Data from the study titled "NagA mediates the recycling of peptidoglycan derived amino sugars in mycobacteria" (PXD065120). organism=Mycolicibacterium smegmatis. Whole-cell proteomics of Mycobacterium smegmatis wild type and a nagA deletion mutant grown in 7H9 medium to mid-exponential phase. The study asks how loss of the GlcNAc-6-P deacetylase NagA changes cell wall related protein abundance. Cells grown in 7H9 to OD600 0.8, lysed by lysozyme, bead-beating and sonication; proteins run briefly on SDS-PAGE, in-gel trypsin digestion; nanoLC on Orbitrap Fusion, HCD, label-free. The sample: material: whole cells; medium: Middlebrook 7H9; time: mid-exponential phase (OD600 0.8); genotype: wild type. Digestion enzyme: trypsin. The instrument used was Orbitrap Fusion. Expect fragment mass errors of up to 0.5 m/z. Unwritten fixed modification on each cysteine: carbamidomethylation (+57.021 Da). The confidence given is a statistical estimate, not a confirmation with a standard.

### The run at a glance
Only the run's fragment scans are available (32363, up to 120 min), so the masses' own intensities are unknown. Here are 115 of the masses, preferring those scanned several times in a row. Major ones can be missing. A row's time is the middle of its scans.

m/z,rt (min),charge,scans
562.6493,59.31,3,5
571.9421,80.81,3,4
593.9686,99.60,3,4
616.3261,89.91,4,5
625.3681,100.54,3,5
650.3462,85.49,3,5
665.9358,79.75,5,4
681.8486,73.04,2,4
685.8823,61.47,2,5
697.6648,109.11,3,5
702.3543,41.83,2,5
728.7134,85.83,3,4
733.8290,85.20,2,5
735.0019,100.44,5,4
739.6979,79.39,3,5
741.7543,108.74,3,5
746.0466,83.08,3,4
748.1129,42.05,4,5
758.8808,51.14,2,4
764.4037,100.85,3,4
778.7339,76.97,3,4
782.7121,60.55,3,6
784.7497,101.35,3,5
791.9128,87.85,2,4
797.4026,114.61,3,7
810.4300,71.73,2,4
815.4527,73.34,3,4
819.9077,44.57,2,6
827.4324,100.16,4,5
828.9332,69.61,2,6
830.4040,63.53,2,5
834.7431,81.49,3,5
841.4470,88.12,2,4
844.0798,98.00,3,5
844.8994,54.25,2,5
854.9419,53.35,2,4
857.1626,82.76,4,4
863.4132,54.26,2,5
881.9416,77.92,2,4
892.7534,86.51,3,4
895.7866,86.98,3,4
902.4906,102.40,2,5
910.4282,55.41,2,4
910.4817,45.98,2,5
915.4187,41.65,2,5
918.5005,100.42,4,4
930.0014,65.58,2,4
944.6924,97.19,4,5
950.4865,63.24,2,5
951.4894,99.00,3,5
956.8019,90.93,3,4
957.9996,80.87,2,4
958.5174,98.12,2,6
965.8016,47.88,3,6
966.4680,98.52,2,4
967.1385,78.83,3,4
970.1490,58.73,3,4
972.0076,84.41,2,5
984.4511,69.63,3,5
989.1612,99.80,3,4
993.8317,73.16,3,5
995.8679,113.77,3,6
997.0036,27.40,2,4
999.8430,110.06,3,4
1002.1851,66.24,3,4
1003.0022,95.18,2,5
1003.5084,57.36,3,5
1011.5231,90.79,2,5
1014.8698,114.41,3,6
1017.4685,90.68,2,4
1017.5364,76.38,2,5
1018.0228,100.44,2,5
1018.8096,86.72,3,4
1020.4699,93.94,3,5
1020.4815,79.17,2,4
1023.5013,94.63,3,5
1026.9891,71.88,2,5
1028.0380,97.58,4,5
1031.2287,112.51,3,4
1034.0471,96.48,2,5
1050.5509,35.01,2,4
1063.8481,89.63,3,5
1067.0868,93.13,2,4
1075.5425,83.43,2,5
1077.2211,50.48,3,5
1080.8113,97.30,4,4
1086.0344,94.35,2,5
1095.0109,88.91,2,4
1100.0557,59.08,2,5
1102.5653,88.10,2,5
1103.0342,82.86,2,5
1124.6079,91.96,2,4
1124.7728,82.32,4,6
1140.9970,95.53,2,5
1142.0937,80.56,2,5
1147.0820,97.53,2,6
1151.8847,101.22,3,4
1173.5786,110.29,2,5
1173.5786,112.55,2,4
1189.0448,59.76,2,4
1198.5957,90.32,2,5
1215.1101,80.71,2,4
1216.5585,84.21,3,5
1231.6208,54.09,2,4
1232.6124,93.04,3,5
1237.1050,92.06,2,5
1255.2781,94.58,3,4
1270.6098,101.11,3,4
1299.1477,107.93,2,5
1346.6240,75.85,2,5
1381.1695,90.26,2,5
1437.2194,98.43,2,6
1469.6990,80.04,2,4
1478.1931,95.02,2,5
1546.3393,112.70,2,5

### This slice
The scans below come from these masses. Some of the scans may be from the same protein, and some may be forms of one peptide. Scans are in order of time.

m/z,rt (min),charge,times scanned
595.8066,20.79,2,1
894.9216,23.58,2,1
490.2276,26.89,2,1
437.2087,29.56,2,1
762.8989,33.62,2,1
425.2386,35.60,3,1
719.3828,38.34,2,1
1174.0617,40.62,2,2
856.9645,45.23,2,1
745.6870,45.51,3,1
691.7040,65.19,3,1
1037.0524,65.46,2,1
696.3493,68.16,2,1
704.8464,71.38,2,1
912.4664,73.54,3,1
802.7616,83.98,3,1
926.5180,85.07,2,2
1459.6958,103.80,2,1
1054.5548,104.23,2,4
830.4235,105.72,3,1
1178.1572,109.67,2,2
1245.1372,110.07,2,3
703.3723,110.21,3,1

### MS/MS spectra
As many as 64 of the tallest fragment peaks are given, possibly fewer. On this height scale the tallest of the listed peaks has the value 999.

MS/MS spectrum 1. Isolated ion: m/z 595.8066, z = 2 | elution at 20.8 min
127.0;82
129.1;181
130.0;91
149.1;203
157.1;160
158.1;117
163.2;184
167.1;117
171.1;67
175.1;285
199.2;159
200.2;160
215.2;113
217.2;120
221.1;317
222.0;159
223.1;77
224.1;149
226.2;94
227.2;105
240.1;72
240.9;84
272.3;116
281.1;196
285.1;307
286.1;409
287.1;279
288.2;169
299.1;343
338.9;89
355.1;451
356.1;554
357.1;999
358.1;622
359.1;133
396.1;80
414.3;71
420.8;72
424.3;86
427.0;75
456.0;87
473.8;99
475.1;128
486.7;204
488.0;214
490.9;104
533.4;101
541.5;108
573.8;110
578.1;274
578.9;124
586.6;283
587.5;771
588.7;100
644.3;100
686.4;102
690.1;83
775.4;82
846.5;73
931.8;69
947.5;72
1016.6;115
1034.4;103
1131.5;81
Peak labels:
- y1 +R, 175.1
- y8, 846.5
- y9 +T, 947.5
- y10 +S, 1034.4
- b6, 644.3
- b7 +M, 775.4
- y1-H2O, 157.1
- y2-NH3, 215.2
- y3-H2O, 285.1
- y3-NH3, 286.1
- b2-H2O, 226.2
- b2-NH3, 227.2
- a1, 129.1
Peptide call: RSTQGNMIAGR
Estimated confidence: near certain, 99%

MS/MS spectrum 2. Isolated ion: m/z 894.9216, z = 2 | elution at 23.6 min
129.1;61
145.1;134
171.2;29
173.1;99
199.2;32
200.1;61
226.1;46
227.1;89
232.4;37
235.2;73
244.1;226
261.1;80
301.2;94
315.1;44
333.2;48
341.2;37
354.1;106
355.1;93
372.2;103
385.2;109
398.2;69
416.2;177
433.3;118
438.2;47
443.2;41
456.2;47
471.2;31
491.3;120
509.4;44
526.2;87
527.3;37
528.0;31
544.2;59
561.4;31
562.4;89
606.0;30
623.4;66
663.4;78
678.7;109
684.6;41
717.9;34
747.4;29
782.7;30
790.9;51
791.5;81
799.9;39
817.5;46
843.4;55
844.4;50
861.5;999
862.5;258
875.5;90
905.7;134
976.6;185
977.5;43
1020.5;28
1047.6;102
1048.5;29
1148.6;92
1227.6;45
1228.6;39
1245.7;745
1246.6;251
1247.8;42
Peak labels:
- y3 +TGR, 333.2
- y5 +GT, 491.3
- y6 +A, 562.4
- y7 +T, 663.4
- y9 +PT, 861.5
- y10 +D, 976.6
- y11 +A, 1047.6
- y12 +T, 1148.6
- y13 +P, 1245.7
- b2 +TA, 173.1
- b3 +Q, 301.2
- b4 +D, 416.2
- b5 +Q, 544.2
- y3-H2O, 315.1
- y8-NH3, 747.4
- y9-H2O, 843.4
- b4-H2O, 398.2
- b5-H2O, 526.2
- a2, 145.1
- y9 13C, 862.5
- y10 13C, 977.5
- y11 13C, 1048.5
- y13 13C, 1246.6
Peptide call: TAQDQPTADPTTAGTTGR
Estimated confidence: near certain, 99%

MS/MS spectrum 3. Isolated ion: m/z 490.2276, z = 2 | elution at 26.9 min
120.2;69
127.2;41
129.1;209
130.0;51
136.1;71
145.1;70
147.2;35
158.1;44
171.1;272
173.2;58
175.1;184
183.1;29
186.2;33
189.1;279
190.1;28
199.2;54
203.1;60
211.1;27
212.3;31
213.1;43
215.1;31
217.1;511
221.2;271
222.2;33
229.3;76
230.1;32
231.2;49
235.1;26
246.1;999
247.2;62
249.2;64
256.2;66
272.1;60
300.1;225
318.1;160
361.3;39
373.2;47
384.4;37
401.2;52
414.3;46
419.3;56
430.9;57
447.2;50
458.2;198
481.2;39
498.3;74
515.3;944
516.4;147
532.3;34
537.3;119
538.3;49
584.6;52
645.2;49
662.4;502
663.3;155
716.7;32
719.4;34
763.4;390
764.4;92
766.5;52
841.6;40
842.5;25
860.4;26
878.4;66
Peak labels:
- y1 +R, 175.1
- y2 +A, 246.1
- y3 +D, 361.3
- y4 +P, 458.2
- y5 +G, 515.3
- y6 +F, 662.4
- y7 +T, 763.4
- y8 +D, 878.4
- b2 +TD, 217.1
- b3 +T, 318.1
- y5-NH3, 498.3
- y8-H2O, 860.4
- b2-H2O, 199.2
- b3-H2O, 300.1
- b4-H2O, 447.2
- a2, 189.1
- immonium F, 120.2
- y5 13C, 516.4
- y6 13C, 663.3
- y7 13C, 764.4
Peptide call: TDTFGPDAR
Estimated confidence: near certain, 99%

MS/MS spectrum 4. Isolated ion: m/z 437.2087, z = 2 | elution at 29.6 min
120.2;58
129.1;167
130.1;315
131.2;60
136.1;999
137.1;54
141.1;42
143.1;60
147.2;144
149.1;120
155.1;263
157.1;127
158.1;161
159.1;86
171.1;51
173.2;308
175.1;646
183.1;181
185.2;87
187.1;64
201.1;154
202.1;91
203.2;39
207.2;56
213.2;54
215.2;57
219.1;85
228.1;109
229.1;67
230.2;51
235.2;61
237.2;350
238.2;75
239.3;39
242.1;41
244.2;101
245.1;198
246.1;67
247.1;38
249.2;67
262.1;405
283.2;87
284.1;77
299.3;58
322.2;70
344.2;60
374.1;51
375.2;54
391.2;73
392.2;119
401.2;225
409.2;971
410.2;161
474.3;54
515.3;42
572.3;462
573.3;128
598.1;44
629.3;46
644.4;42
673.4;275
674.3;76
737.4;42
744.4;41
Peak labels:
- y1 +R, 175.1
- y2 +S, 262.1
- y3 +F, 409.2
- y4 +Y, 572.3
- y5 +T, 673.4
- y6 +A, 744.4
- b2 +EA, 201.1
- y1-H2O, 157.1
- y1-NH3, 158.1
- y2-H2O, 244.2
- y2-NH3, 245.1
- y3-H2O, 391.2
- y3-NH3, 392.2
- b2-H2O, 183.1
- a2, 173.2
- immonium F, 120.2
- immonium Y, 136.1
- y3 13C, 410.2
- y4 13C, 573.3
- y5 13C, 674.3
Peptide call: EATYFSR
Estimated confidence: near certain, 99%

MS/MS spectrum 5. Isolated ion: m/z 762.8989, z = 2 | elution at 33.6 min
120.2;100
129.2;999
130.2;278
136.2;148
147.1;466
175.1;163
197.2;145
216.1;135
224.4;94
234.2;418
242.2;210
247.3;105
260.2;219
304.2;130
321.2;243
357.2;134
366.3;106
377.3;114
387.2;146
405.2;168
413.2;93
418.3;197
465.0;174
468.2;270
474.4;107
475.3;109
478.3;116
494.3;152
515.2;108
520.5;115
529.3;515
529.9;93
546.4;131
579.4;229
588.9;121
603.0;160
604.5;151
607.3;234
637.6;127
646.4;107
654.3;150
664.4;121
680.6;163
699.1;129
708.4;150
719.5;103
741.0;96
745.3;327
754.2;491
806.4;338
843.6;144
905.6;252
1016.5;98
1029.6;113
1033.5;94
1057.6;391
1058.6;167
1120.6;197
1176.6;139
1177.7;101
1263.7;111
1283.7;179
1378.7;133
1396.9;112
Peak labels:
- y1 +K, 147.1
- y2 +L, 260.2
- y4 +SA, 418.3
- y8, 806.4
- y9 +V, 905.6
- y10 +Q, 1033.5
- y11 +S, 1120.6
- y12 +Y, 1283.7
- y13++ +L, 699.1
- b2 +KL, 242.2
- b3 +Y, 405.2
- b13, 1378.7
- y1-H2O, 129.2
- y10-NH3, 1016.5
- b3-H2O, 387.2
- b4-NH3, 475.3
- b11-H2O, 1176.6
- a3, 377.3
- b6 or y7, 719.5
- parent-H2O++, 754.2
- immonium Y, 136.2
- b11-H2O 13C, 1177.7
Peptide call: KLYSQVSDADSALK
Estimated confidence: near certain, 99%

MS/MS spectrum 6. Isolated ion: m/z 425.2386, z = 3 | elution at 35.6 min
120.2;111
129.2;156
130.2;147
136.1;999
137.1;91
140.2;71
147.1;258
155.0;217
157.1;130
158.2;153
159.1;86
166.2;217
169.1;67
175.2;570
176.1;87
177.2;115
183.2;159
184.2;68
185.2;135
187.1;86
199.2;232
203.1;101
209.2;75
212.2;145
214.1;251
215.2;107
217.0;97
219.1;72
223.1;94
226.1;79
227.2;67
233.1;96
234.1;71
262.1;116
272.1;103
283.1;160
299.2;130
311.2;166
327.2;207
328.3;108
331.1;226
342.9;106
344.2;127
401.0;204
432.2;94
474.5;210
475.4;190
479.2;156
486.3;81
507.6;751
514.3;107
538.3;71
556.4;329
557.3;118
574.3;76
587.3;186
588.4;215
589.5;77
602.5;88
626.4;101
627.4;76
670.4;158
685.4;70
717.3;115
Peak labels:
- y1 +R, 175.2
- y2 +R, 331.1
- y5 +AGD, 574.3
- y6++ +I, 344.2
- y7++ +L, 401.0
- y10++ +GGV, 507.6
- b6, 587.3
- y4-NH3, 486.3
- a2, 233.1
- immonium Y, 136.1
Peptide call: YPGGVLIAGDRR
Estimated confidence: near certain, 99%

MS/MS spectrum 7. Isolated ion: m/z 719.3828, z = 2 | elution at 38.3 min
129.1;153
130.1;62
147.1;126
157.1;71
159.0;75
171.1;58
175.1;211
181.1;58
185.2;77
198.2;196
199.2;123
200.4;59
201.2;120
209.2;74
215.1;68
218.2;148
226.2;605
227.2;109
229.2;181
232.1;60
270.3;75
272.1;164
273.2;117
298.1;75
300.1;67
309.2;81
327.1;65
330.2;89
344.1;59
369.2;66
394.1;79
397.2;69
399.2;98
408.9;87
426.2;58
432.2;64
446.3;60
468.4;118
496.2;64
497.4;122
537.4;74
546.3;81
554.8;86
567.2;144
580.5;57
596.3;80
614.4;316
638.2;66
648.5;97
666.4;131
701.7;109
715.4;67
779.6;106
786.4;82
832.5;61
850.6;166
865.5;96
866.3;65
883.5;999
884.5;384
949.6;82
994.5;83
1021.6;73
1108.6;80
Peak labels:
- y1 +K, 147.1
- y2 +A, 218.2
- y6, 614.4
- y7 +T, 715.4
- y8 +A, 786.4
- y9 +P, 883.5
- y11 +PQ, 1108.6
- y11++, 554.8
- b2 +LD, 229.2
- b3 +T, 330.2
- y1-H2O, 129.1
- y9-H2O, 865.5
- y10-NH3, 994.5
- y10-H2O++, 497.4
- b5-H2O, 537.4
- a4, 399.2
- a2 or y2-NH3, 201.2
- y9-H2O 13C, 866.3
- y9 13C, 884.5
Peptide call: LDTPQPATPEAVAK
Estimated confidence: near certain, 99%

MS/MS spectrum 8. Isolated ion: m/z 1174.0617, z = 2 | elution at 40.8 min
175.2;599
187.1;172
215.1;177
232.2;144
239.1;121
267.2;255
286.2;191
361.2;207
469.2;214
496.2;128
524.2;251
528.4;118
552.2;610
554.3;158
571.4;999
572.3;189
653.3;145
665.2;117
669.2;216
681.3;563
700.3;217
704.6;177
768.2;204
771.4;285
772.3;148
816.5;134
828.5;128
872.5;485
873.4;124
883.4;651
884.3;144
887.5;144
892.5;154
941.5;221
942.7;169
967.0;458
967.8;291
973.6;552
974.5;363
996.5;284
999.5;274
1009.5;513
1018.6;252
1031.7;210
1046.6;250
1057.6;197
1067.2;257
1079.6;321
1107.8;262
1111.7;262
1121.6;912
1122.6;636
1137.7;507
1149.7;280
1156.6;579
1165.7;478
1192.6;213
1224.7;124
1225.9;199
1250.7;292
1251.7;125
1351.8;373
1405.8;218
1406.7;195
Peak labels:
- y1 +R, 175.2
- y3 +GE, 361.2
- y5 +PI, 571.4
- y6 +E, 700.3
- y7 +A, 771.4
- y8 +T, 872.5
- y9 +H, 1009.5
- y10 +Q, 1137.7
- y11 +I, 1250.7
- y12 +T, 1351.8
- y17++, 967.0
- y18++ +E, 1031.7
- y19++ +A, 1067.2
- b2 +DV, 215.1
- b3 +A, 286.2
- b5 +EH, 552.2
- b6 +E, 681.3
- b7 +S, 768.2
- b8 +D, 883.4
- b9 +L, 996.5
- y5-NH3, 554.3
- b10-H2O, 1079.6
- b11-H2O, 1192.6
- a2, 187.1
- a5, 524.2
- a6, 653.3
- y5 13C, 572.3
- y7 13C, 772.3
- y8 13C, 873.4
- b8 13C, 884.3
- y11 13C, 1251.7
Peptide call: DVAEHESDLTIQHTAEPIGER
Estimated confidence: near certain, 99%

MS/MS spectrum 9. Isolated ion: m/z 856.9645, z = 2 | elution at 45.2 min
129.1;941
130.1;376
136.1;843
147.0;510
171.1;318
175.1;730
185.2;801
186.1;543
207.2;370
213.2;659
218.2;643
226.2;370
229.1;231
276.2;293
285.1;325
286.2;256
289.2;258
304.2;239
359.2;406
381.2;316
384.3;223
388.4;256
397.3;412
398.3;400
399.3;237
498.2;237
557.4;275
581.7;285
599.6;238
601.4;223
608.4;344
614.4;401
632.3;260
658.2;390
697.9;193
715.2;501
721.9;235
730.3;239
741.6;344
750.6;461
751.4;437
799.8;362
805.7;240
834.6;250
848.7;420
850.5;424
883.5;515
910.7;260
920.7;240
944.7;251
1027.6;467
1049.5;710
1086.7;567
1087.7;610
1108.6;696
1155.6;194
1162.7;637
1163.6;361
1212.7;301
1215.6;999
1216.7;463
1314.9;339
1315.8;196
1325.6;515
Compared with scan 7, the neutral mass is about 275.16 Da heavier. Shared peaks include that scan's y1, y2, y6, y9 and y11.
Peak labels:
- y1 +K, 147.0
- y2 +A, 218.2
- y4 +AV, 388.4
- y6 +PE, 614.4
- y9 +PAT, 883.5
- y11 +PQ, 1108.6
- b2 +FK, 276.2
- b12, 1325.6
- y1-H2O, 129.1
Peptide call: FKLDTPQPATPEAVAK
Estimated confidence: very likely, 95%

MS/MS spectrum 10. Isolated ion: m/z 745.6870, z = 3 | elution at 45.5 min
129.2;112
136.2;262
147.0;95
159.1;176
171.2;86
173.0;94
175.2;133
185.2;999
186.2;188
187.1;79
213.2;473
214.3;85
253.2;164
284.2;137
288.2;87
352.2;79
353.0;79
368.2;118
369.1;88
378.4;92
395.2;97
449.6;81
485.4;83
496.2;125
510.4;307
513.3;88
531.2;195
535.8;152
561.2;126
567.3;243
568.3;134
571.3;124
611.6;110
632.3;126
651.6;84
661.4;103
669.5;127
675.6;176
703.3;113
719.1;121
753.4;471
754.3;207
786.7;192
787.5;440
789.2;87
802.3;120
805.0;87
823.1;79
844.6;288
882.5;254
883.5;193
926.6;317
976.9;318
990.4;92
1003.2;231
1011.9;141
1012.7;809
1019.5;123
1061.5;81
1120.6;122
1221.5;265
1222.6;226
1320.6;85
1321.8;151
Peak labels:
- y1 +R, 175.2
- y3 +GY, 395.2
- y4 +T, 496.2
- y5 +A, 567.3
- y6 +W, 753.4
- y7 +E, 882.5
- y8 +H, 1019.5
- y8++, 510.4
- y9 +T, 1120.6
- y9++, 561.2
- y10 +T, 1221.5
- y10++, 611.6
- y11 +V, 1320.6
- y13++ +HD, 786.7
- y14++ +D, 844.6
- y17++ +ATY, 1011.9
- y18++ +V, 1061.5
- b2 +LV, 213.2
- a2, 185.2
- b3 or y5++, 284.2
- immonium Y, 136.2
- immonium W, 159.1
- y6 13C, 754.3
- y10 13C, 1222.6
Peptide call: LVATYDHDVTTHEWATGYR
Estimated confidence: near certain, 99%

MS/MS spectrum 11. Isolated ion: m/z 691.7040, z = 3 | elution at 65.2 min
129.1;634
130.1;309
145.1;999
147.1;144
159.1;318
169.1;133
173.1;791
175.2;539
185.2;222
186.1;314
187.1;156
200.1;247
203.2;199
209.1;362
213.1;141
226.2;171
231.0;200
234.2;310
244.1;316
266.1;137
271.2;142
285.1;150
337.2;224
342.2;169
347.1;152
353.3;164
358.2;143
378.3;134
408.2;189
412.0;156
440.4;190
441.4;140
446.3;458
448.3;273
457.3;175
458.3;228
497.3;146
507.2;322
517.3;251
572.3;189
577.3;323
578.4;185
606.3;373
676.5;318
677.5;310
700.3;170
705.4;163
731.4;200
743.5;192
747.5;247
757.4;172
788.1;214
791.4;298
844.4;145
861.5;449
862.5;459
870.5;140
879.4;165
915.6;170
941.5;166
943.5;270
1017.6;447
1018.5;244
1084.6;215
Peak labels:
- y1 +K, 147.1
- y2 +S, 234.2
- y3 +I, 347.1
- y4 +T, 448.3
- y5 +E, 577.3
- y6 +V, 676.5
- y7 +A, 747.5
- y8 +N, 861.5
- y10 +GV, 1017.6
- y17++, 915.6
- b2 +TA, 173.1
- b3 +A, 244.1
- b4 +N, 358.2
- b5 +V, 457.3
- b6 +D, 572.3
- b7 +K, 700.3
- b8 +G, 757.4
- b9 +W, 943.5
- y1-H2O, 129.1
- b3-H2O, 226.2
- a2, 145.1
- immonium W, 159.1
- y10 13C, 1018.5
Peptide call: TAANVDKGWIGVNAVETISK
Estimated confidence: near certain, 99%

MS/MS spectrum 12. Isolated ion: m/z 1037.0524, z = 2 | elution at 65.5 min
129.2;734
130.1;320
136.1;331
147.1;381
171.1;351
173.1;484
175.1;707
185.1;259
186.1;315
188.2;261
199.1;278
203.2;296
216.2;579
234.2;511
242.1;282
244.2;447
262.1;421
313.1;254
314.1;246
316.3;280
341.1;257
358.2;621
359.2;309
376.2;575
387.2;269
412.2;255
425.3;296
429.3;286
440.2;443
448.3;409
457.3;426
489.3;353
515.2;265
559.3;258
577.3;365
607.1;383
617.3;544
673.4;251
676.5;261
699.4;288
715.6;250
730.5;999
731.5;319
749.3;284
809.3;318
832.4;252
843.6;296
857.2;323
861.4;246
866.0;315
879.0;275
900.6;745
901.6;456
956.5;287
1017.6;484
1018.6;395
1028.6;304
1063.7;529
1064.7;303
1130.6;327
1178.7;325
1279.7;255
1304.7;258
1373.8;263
Same neutral mass as scan 11, in a different charge state and at about the same time. Shared peaks include scan 11's b5, y1, y2, y4, y5, y6, y8 and y10.
Peak labels:
- y1 +K, 147.1
- y2 +S, 234.2
- y4 +TI, 448.3
- y5 +E, 577.3
- y6 +V, 676.5
- y8 +NA, 861.4
- y10 +GV, 1017.6
- y11 +I, 1130.6
- y13 +GW, 1373.8
- b2 +TA, 173.1
- b3 +A, 244.2
- b4 +N, 358.2
- b5 +V, 457.3
- b12++, 607.1
- b14++ +NA, 699.4
- y1-H2O, 129.2
- y5-H2O, 559.3
- b4-NH3, 341.1
- b5-NH3, 440.2
- a3, 216.2
- a5, 429.3
- y10 13C, 1018.6
Peptide call: TAANVDKGWIGVNAVETISK
Estimated confidence: near certain, 99%

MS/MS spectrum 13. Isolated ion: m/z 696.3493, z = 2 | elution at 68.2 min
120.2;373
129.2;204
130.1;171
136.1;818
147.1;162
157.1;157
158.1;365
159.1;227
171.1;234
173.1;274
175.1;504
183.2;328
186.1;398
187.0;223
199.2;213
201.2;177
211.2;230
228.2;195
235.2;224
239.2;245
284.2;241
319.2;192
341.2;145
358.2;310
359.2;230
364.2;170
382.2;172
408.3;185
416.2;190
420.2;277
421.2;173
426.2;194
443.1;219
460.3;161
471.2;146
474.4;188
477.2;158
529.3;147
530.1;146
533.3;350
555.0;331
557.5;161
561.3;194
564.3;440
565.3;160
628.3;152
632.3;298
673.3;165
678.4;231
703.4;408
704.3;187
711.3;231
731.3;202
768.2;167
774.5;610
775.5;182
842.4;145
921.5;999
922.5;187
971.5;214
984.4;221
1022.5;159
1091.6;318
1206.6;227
Peak labels:
- y1 +R, 175.1
- y4 +TQE, 533.3
- y5 +V, 632.3
- y6 +A, 703.4
- y7 +A, 774.5
- y8 +F, 921.5
- y10 +GL, 1091.6
- y11 +D, 1206.6
- b2 +NA, 186.1
- b4 +DG, 358.2
- b5 +L, 471.2
- y1-H2O, 157.1
- b3-NH3, 284.2
- b4-NH3, 341.2
- b9-NH3, 842.4
- a2, 158.1
- immonium F, 120.2
- y6 13C, 704.3
- y7 13C, 775.5
- y8 13C, 922.5
Peptide call: NADGLFAAVTQER
Estimated confidence: near certain, 99%

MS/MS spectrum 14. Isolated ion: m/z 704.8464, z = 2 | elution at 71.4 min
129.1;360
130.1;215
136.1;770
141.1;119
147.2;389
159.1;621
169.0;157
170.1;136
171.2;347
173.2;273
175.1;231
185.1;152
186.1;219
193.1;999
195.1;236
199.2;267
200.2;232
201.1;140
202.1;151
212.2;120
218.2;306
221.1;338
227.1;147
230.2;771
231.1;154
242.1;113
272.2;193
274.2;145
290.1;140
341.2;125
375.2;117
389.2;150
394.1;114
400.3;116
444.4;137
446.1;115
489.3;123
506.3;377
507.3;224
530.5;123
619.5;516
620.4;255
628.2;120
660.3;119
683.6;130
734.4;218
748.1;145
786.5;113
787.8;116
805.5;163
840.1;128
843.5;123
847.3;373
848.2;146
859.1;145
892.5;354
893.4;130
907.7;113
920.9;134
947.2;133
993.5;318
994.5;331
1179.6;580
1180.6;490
Peak labels:
- y1 +R, 175.1
- y4 +PSF, 506.3
- y5 +L, 619.5
- y6 +D, 734.4
- y7 +A, 805.5
- y8 +S, 892.5
- y9 +T, 993.5
- y10 +W, 1179.6
- b2 +TQ, 230.2
- b2-H2O, 212.2
- a2, 202.1
- a4 or y4-NH3, 489.3
- immonium W, 159.1
- y5 13C, 620.4
- y8 13C, 893.4
- y10 13C, 1180.6
Peptide call: TQWTSADLPSFR
Estimated confidence: near certain, 99%

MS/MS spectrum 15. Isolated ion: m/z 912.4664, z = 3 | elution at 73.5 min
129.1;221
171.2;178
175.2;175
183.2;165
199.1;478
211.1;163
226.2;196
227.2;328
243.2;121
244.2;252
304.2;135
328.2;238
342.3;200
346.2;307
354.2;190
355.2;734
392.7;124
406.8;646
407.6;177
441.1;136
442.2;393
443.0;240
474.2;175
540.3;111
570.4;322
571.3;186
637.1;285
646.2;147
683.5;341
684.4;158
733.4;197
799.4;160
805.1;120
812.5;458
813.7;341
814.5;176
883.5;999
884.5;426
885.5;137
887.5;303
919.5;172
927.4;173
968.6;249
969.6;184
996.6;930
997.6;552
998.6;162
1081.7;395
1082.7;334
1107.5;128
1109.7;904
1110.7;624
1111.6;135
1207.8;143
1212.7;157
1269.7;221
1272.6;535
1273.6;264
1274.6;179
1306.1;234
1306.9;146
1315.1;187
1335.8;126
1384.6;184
Peak labels:
- y3 +PTE, 346.2
- y4 +K, 474.2
- y6 +GD, 646.2
- y7 +S, 733.4
- y9 +AD, 919.5
- y12 +PQQ, 1272.6
- y12++, 637.1
- y17++, 927.4
- b6, 570.4
- b7 +L, 683.5
- b7++, 342.3
- b8 +E, 812.5
- b8++, 406.8
- b9 +A, 883.5
- b9++, 442.2
- b10 +L, 996.6
- b11 +L, 1109.7
- b13 +PE, 1335.8
- y3-H2O, 328.2
- y15-H2O++, 805.1
- b3-NH3, 354.2
- a1, 129.1
- a10, 968.6
- a11, 1081.7
- b7 13C, 684.4
- b9 13C, 884.5
- b10 13C, 997.6
- b11 13C, 1110.7
- y12 13C, 1273.6
Peptide call: RITGAALEALLPEQPQQADSGDKPTE
Estimated confidence: near certain, 99%

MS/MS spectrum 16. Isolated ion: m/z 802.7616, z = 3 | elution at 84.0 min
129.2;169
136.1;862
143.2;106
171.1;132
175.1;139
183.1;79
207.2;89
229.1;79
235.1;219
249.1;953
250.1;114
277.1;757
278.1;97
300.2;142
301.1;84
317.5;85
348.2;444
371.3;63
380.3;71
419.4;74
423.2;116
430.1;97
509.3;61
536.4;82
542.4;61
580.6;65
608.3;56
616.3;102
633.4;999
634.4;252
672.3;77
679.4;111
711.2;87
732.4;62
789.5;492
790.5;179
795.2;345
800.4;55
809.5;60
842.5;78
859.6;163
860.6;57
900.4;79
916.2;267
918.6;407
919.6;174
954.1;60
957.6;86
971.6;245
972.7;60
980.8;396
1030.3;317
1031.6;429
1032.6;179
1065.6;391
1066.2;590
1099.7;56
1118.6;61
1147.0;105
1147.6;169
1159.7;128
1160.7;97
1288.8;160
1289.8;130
Peak labels:
- y1 +R, 175.1
- y3 +TF, 423.2
- y4 +L, 536.4
- y5 +P, 633.4
- y5++, 317.5
- y6 +V, 732.4
- y7 +G, 789.5
- y8 +E, 918.6
- y9 +L, 1031.6
- y10 +K, 1159.7
- y10++, 580.6
- y11 +E, 1288.8
- y13++ +HY, 795.2
- y14++ +E, 859.6
- y15++ +L, 916.2
- y16++ +E, 980.8
- y17++ +V, 1030.3
- y18++ +A, 1065.6
- y19++ +Y, 1147.0
- b2 +LY, 277.1
- b3 +A, 348.2
- b9, 1118.6
- b13++, 809.5
- y5-NH3, 616.3
- y16-H2O++, 971.6
- b11-H2O++, 679.4
- a2, 249.1
- a4, 419.4
- immonium Y, 136.1
- y5 13C, 634.4
- y8 13C, 919.6
- y9 13C, 1032.6
- y10 13C, 1160.7
- y11 13C, 1289.8
Peptide call: LYAVELEHYEKLEGVPLTFR
Estimated confidence: near certain, 99%

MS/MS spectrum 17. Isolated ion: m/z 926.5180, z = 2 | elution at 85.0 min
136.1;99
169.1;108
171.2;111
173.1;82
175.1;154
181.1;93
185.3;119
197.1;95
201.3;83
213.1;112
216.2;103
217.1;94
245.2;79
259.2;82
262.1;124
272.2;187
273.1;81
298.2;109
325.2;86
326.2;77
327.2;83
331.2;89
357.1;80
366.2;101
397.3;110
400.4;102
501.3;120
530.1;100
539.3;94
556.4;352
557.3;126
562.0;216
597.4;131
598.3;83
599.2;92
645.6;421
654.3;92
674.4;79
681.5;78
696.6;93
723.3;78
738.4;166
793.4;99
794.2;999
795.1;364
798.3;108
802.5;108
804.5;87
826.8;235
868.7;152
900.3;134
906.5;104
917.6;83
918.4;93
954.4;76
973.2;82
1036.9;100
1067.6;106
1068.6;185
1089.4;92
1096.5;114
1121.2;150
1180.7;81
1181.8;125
Peak labels:
- y1 +R, 175.1
- y2 +P, 272.2
- y5 +AGR, 556.4
- y10, 1067.6
- b2 +SL, 201.3
- b11, 1068.6
- b12 +L, 1181.8
- y5-NH3, 539.3
- y6-NH3, 654.3
- a2, 173.1
- a4, 327.2
- parent-H2O++, 917.6
- y5 13C, 557.3
Peptide call: SLGPSTLEVAILDAGRPR
Estimated confidence: near certain, 99%

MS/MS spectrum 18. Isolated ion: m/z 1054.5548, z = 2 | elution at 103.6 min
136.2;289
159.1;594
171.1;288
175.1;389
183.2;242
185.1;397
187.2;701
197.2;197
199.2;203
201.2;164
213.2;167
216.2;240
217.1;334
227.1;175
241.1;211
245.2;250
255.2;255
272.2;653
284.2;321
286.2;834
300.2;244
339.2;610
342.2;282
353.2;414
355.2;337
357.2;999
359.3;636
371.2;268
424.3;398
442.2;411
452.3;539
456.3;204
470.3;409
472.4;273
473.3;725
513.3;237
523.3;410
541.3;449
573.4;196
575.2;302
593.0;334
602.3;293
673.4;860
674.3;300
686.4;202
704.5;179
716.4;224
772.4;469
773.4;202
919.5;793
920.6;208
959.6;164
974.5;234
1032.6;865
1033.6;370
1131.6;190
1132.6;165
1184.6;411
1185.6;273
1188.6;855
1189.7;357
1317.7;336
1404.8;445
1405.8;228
Peak labels:
- y1 +R, 175.1
- y3 +PS, 359.3
- y4 +N, 473.3
- y5 +E, 602.3
- y6 +A, 673.4
- y7 +V, 772.4
- y8 +F, 919.5
- y9 +L, 1032.6
- y10 +V, 1131.6
- y11 +G, 1188.6
- y12 +E, 1317.7
- y13 +S, 1404.8
- b2 +SV, 187.2
- b3 +V, 286.2
- b4 +A, 357.2
- b5 +L, 470.3
- b6 +A, 541.3
- b7 +Y, 704.5
- y2-NH3, 245.2
- y3-NH3, 342.2
- y4-NH3, 456.3
- b4-H2O, 339.2
- b5-H2O, 452.3
- b6-H2O, 523.3
- b7-H2O, 686.4
- b10-H2O, 959.6
- a2, 159.1
- a6, 513.3
- immonium Y, 136.2
- y6 13C, 674.3
- y9 13C, 1033.6
- y10 13C, 1132.6
- y13 13C, 1405.8
Peptide call: SVVALAYSEGVLFVAENPSR
Estimated confidence: near certain, 99%

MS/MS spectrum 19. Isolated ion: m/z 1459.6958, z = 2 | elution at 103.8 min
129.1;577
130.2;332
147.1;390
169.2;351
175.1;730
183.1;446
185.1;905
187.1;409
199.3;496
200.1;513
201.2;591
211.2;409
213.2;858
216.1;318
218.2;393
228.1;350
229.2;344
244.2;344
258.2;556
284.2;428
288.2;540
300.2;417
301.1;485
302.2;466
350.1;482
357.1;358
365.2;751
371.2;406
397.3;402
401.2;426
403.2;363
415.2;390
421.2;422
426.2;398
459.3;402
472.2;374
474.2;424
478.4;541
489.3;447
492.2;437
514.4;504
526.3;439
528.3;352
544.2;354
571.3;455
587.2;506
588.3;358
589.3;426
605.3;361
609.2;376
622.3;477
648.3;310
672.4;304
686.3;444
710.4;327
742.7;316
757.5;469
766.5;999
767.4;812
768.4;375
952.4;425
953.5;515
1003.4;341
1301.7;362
Peak labels:
- y1 +K, 147.1
- y2 +A, 218.2
- y3 +F, 365.2
- y4 +I, 478.4
- y6 +GS, 622.3
- y8 +GS, 766.5
- b2 +IV, 213.2
- b3 +S, 300.2
Peptide call: IVSFDAAGGWNIEEEGYQSVGSGSIFAK
Estimated confidence: very likely, 90%

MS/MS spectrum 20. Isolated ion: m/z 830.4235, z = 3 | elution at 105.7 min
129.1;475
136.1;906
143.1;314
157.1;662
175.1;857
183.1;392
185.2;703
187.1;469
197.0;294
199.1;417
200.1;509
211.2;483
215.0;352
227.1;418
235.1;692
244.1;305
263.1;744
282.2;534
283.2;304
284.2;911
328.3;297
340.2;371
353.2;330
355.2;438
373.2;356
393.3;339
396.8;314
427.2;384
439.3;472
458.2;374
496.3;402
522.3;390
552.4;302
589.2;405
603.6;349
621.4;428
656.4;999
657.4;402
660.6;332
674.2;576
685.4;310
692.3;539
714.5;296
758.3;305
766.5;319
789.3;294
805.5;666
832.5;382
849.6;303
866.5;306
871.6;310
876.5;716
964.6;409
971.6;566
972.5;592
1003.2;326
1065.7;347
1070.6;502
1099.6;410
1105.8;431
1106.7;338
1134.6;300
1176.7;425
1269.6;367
Peak labels:
- y1 +R, 175.1
- y3 +FA, 393.3
- y3++, 197.0
- y4 +E, 522.3
- y5 +V, 621.4
- y6 +A, 692.3
- y7 +I, 805.5
- y8 +A, 876.5
- y12, 1176.7
- y12++, 589.2
- y14++ +GI, 674.2
- b2 +VY, 263.1
- y1-H2O, 157.1
- a2, 235.1
- immonium Y, 136.1
Peptide call: VYITDDYTATGIAGTAAIAVEFAR
Estimated confidence: near certain, 99%

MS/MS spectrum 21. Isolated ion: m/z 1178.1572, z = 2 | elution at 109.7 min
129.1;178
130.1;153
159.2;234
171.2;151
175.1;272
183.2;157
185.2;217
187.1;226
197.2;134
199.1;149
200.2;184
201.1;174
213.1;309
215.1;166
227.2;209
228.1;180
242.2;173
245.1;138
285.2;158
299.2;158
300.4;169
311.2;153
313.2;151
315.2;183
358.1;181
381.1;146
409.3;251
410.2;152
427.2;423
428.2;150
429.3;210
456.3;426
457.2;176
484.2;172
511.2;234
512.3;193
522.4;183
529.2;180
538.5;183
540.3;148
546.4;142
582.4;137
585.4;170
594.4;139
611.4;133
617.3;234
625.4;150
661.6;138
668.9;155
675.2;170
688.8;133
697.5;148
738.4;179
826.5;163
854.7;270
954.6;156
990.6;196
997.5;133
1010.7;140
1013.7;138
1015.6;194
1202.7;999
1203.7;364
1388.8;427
Peak labels:
- y1 +R, 175.1
- y6, 546.4
- y7 +A, 617.3
- y10 +LFI, 990.6
- y12 +PD, 1202.7
- y13 +W, 1388.8
- y19++, 1015.6
- b2 +VL, 213.1
- b4 +IT, 427.2
- b5 +I, 540.3
- y6-NH3, 529.2
- b4-H2O, 409.3
- b5-H2O, 522.4
- a2, 185.2
- a8, 826.5
- immonium W, 159.2
- b4 13C, 428.2
- y12 13C, 1203.7
Peptide call: VLITIENAIWPDLFIAGGGISR
Estimated confidence: near certain, 99%

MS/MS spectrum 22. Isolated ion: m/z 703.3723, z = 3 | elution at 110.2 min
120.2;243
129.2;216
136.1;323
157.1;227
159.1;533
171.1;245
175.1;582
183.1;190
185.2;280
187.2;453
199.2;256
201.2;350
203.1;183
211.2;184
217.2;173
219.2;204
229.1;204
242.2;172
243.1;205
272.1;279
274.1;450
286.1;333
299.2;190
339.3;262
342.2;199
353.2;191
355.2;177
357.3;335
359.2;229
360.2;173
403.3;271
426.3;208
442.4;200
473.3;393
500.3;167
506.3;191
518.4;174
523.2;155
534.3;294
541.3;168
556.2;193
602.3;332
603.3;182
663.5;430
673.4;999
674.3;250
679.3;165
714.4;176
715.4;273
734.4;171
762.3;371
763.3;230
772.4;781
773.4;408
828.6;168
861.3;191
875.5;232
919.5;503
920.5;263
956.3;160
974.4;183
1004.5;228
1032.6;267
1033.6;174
Same neutral mass as scan 18, in a different charge state, but 7 min later. Shared peaks include scan 18's y1, y3, y4, y5, y6, y7, y8 and y9.
Peak labels:
- y1 +R, 175.1
- y3 +PS, 359.2
- y4 +N, 473.3
- y5 +E, 602.3
- y6 +A, 673.4
- y7 +V, 772.4
- y8 +F, 919.5
- y9 +L, 1032.6
- b2 +SV, 187.2
- b3 +V, 286.1
- b4 +A, 357.3
- b6 +LA, 541.3
- b17++, 875.5
- y3-NH3, 342.2
- b4-H2O, 339.3
- a2, 159.1
- immonium F, 120.2
- immonium Y, 136.1
- y6 13C, 674.3
- y7 13C, 773.4
- y9 13C, 1033.6
Peptide call: SVVALAYSEGVLFVAENPSR
Estimated confidence: near certain, 99%

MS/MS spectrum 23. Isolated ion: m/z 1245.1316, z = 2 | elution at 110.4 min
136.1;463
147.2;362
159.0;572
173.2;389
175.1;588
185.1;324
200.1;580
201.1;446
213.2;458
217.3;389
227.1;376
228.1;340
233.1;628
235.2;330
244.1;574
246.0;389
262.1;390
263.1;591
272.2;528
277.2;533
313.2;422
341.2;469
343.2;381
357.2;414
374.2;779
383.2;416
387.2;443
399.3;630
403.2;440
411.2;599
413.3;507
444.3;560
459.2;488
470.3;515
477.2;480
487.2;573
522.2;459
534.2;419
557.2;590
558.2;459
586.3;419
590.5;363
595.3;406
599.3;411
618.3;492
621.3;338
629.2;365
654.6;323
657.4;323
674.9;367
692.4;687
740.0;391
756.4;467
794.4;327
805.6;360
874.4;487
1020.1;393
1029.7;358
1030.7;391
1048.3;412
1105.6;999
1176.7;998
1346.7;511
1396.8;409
The same neutral mass as scan 20, at another charge, but 5 min later. Shared peaks include scan 20's b2, y1, y4, y5, y6 and y12.
Peak labels:
- y1 +R, 175.1
- y2 +A, 246.0
- y4 +EF, 522.2
- y5 +V, 621.3
- y6 +A, 692.4
- y11, 1105.6
- y12 +A, 1176.7
- y14 +GI, 1346.7
- b2 +VY, 263.1
- b4 +IT, 477.2
- b4-H2O, 459.2
- immonium Y, 136.1
Peptide call: VYITDDYTATGIAGTAAIAVEFAR
Estimated confidence: near certain, 99%

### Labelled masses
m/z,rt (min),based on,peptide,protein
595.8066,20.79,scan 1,RSTQGNMIAGR,prcB
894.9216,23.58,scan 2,TAQDQPTADPTTAGTTGR,Polyphosphate glucokinase (A0QW03)
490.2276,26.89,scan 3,TDTFGPDAR,prcB
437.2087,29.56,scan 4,EATYFSR,hisI
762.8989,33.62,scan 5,KLYSQVSDADSALK,prcB
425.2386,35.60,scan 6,YPGGVLIAGDRR,prcB
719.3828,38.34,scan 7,LDTPQPATPEAVAK,Polyphosphate glucokinase (A0QW03)
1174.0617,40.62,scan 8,DVAEHESDLTIQHTAEPIGER,pcaH
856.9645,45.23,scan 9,FKLDTPQPATPEAVAK,Polyphosphate glucokinase (A0QW03)
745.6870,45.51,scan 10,LVATYDHDVTTHEWATGYR,pcaH
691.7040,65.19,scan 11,TAANVDKGWIGVNAVETISK,Polyphosphate glucokinase (A0QW03)
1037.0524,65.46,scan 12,TAANVDKGWIGVNAVETISK,Polyphosphate glucokinase (A0QW03)
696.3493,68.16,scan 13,NADGLFAAVTQER,hisI
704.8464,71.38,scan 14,TQWTSADLPSFR,Retinol dehydrogenase 13 (A0R3D1)
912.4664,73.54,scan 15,RITGAALEALLPEQPQQADSGDKPTE,prcA
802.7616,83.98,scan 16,LYAVELEHYEKLEGVPLTFR,prcB
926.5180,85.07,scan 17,SLGPSTLEVAILDAGRPR,prcA
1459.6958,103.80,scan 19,IVSFDAAGGWNIEEEGYQSVGSGSIFAK,prcB
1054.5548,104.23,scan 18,SVVALAYSEGVLFVAENPSR,prcA
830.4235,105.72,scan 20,VYITDDYTATGIAGTAAIAVEFAR,prcB
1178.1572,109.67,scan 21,VLITIENAIWPDLFIAGGGISR,Polyphosphate glucokinase (A0QW03)
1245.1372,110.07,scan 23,VYITDDYTATGIAGTAAIAVEFAR,prcB
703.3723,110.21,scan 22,SVVALAYSEGVLFVAENPSR,prcA

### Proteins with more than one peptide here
- Scans 1, 3, 5, 6, 16, 19, 20 and 23: 7 peptides of Proteasome subunit beta (prcB, A0QZ47). These scans cover residues 70-91, 96-139, 182-209, 214-227 and 286-294 of its 303 residues.
- Scans 2, 7, 9, 11, 12 and 21: 5 peptides of Polyphosphate glucokinase (MSMEG_2760, A0QW03). These scans cover residues 2-19, 48-63, 93-112 and 206-227 of its 272 residues.
- Scans 4 and 13: 2 peptides of Phosphoribosyl-AMP cyclohydrolase (hisI, A0QX88). These scans cover residues 14-26 and 50-56 of its 115 residues.
- Scans 8 and 10: 2 peptides of Protocatechuate 3,4-dioxygenase, beta subunit (pcaH, A0QVK0). These scans cover residues 68-88 and 215-233 of its 248 residues.
- Scans 15, 17, 18 and 22: 3 peptides of Proteasome subunit alpha (prcA, A0QZ46). These scans cover residues 29-48, 199-216 and 221-246 of its 246 residues.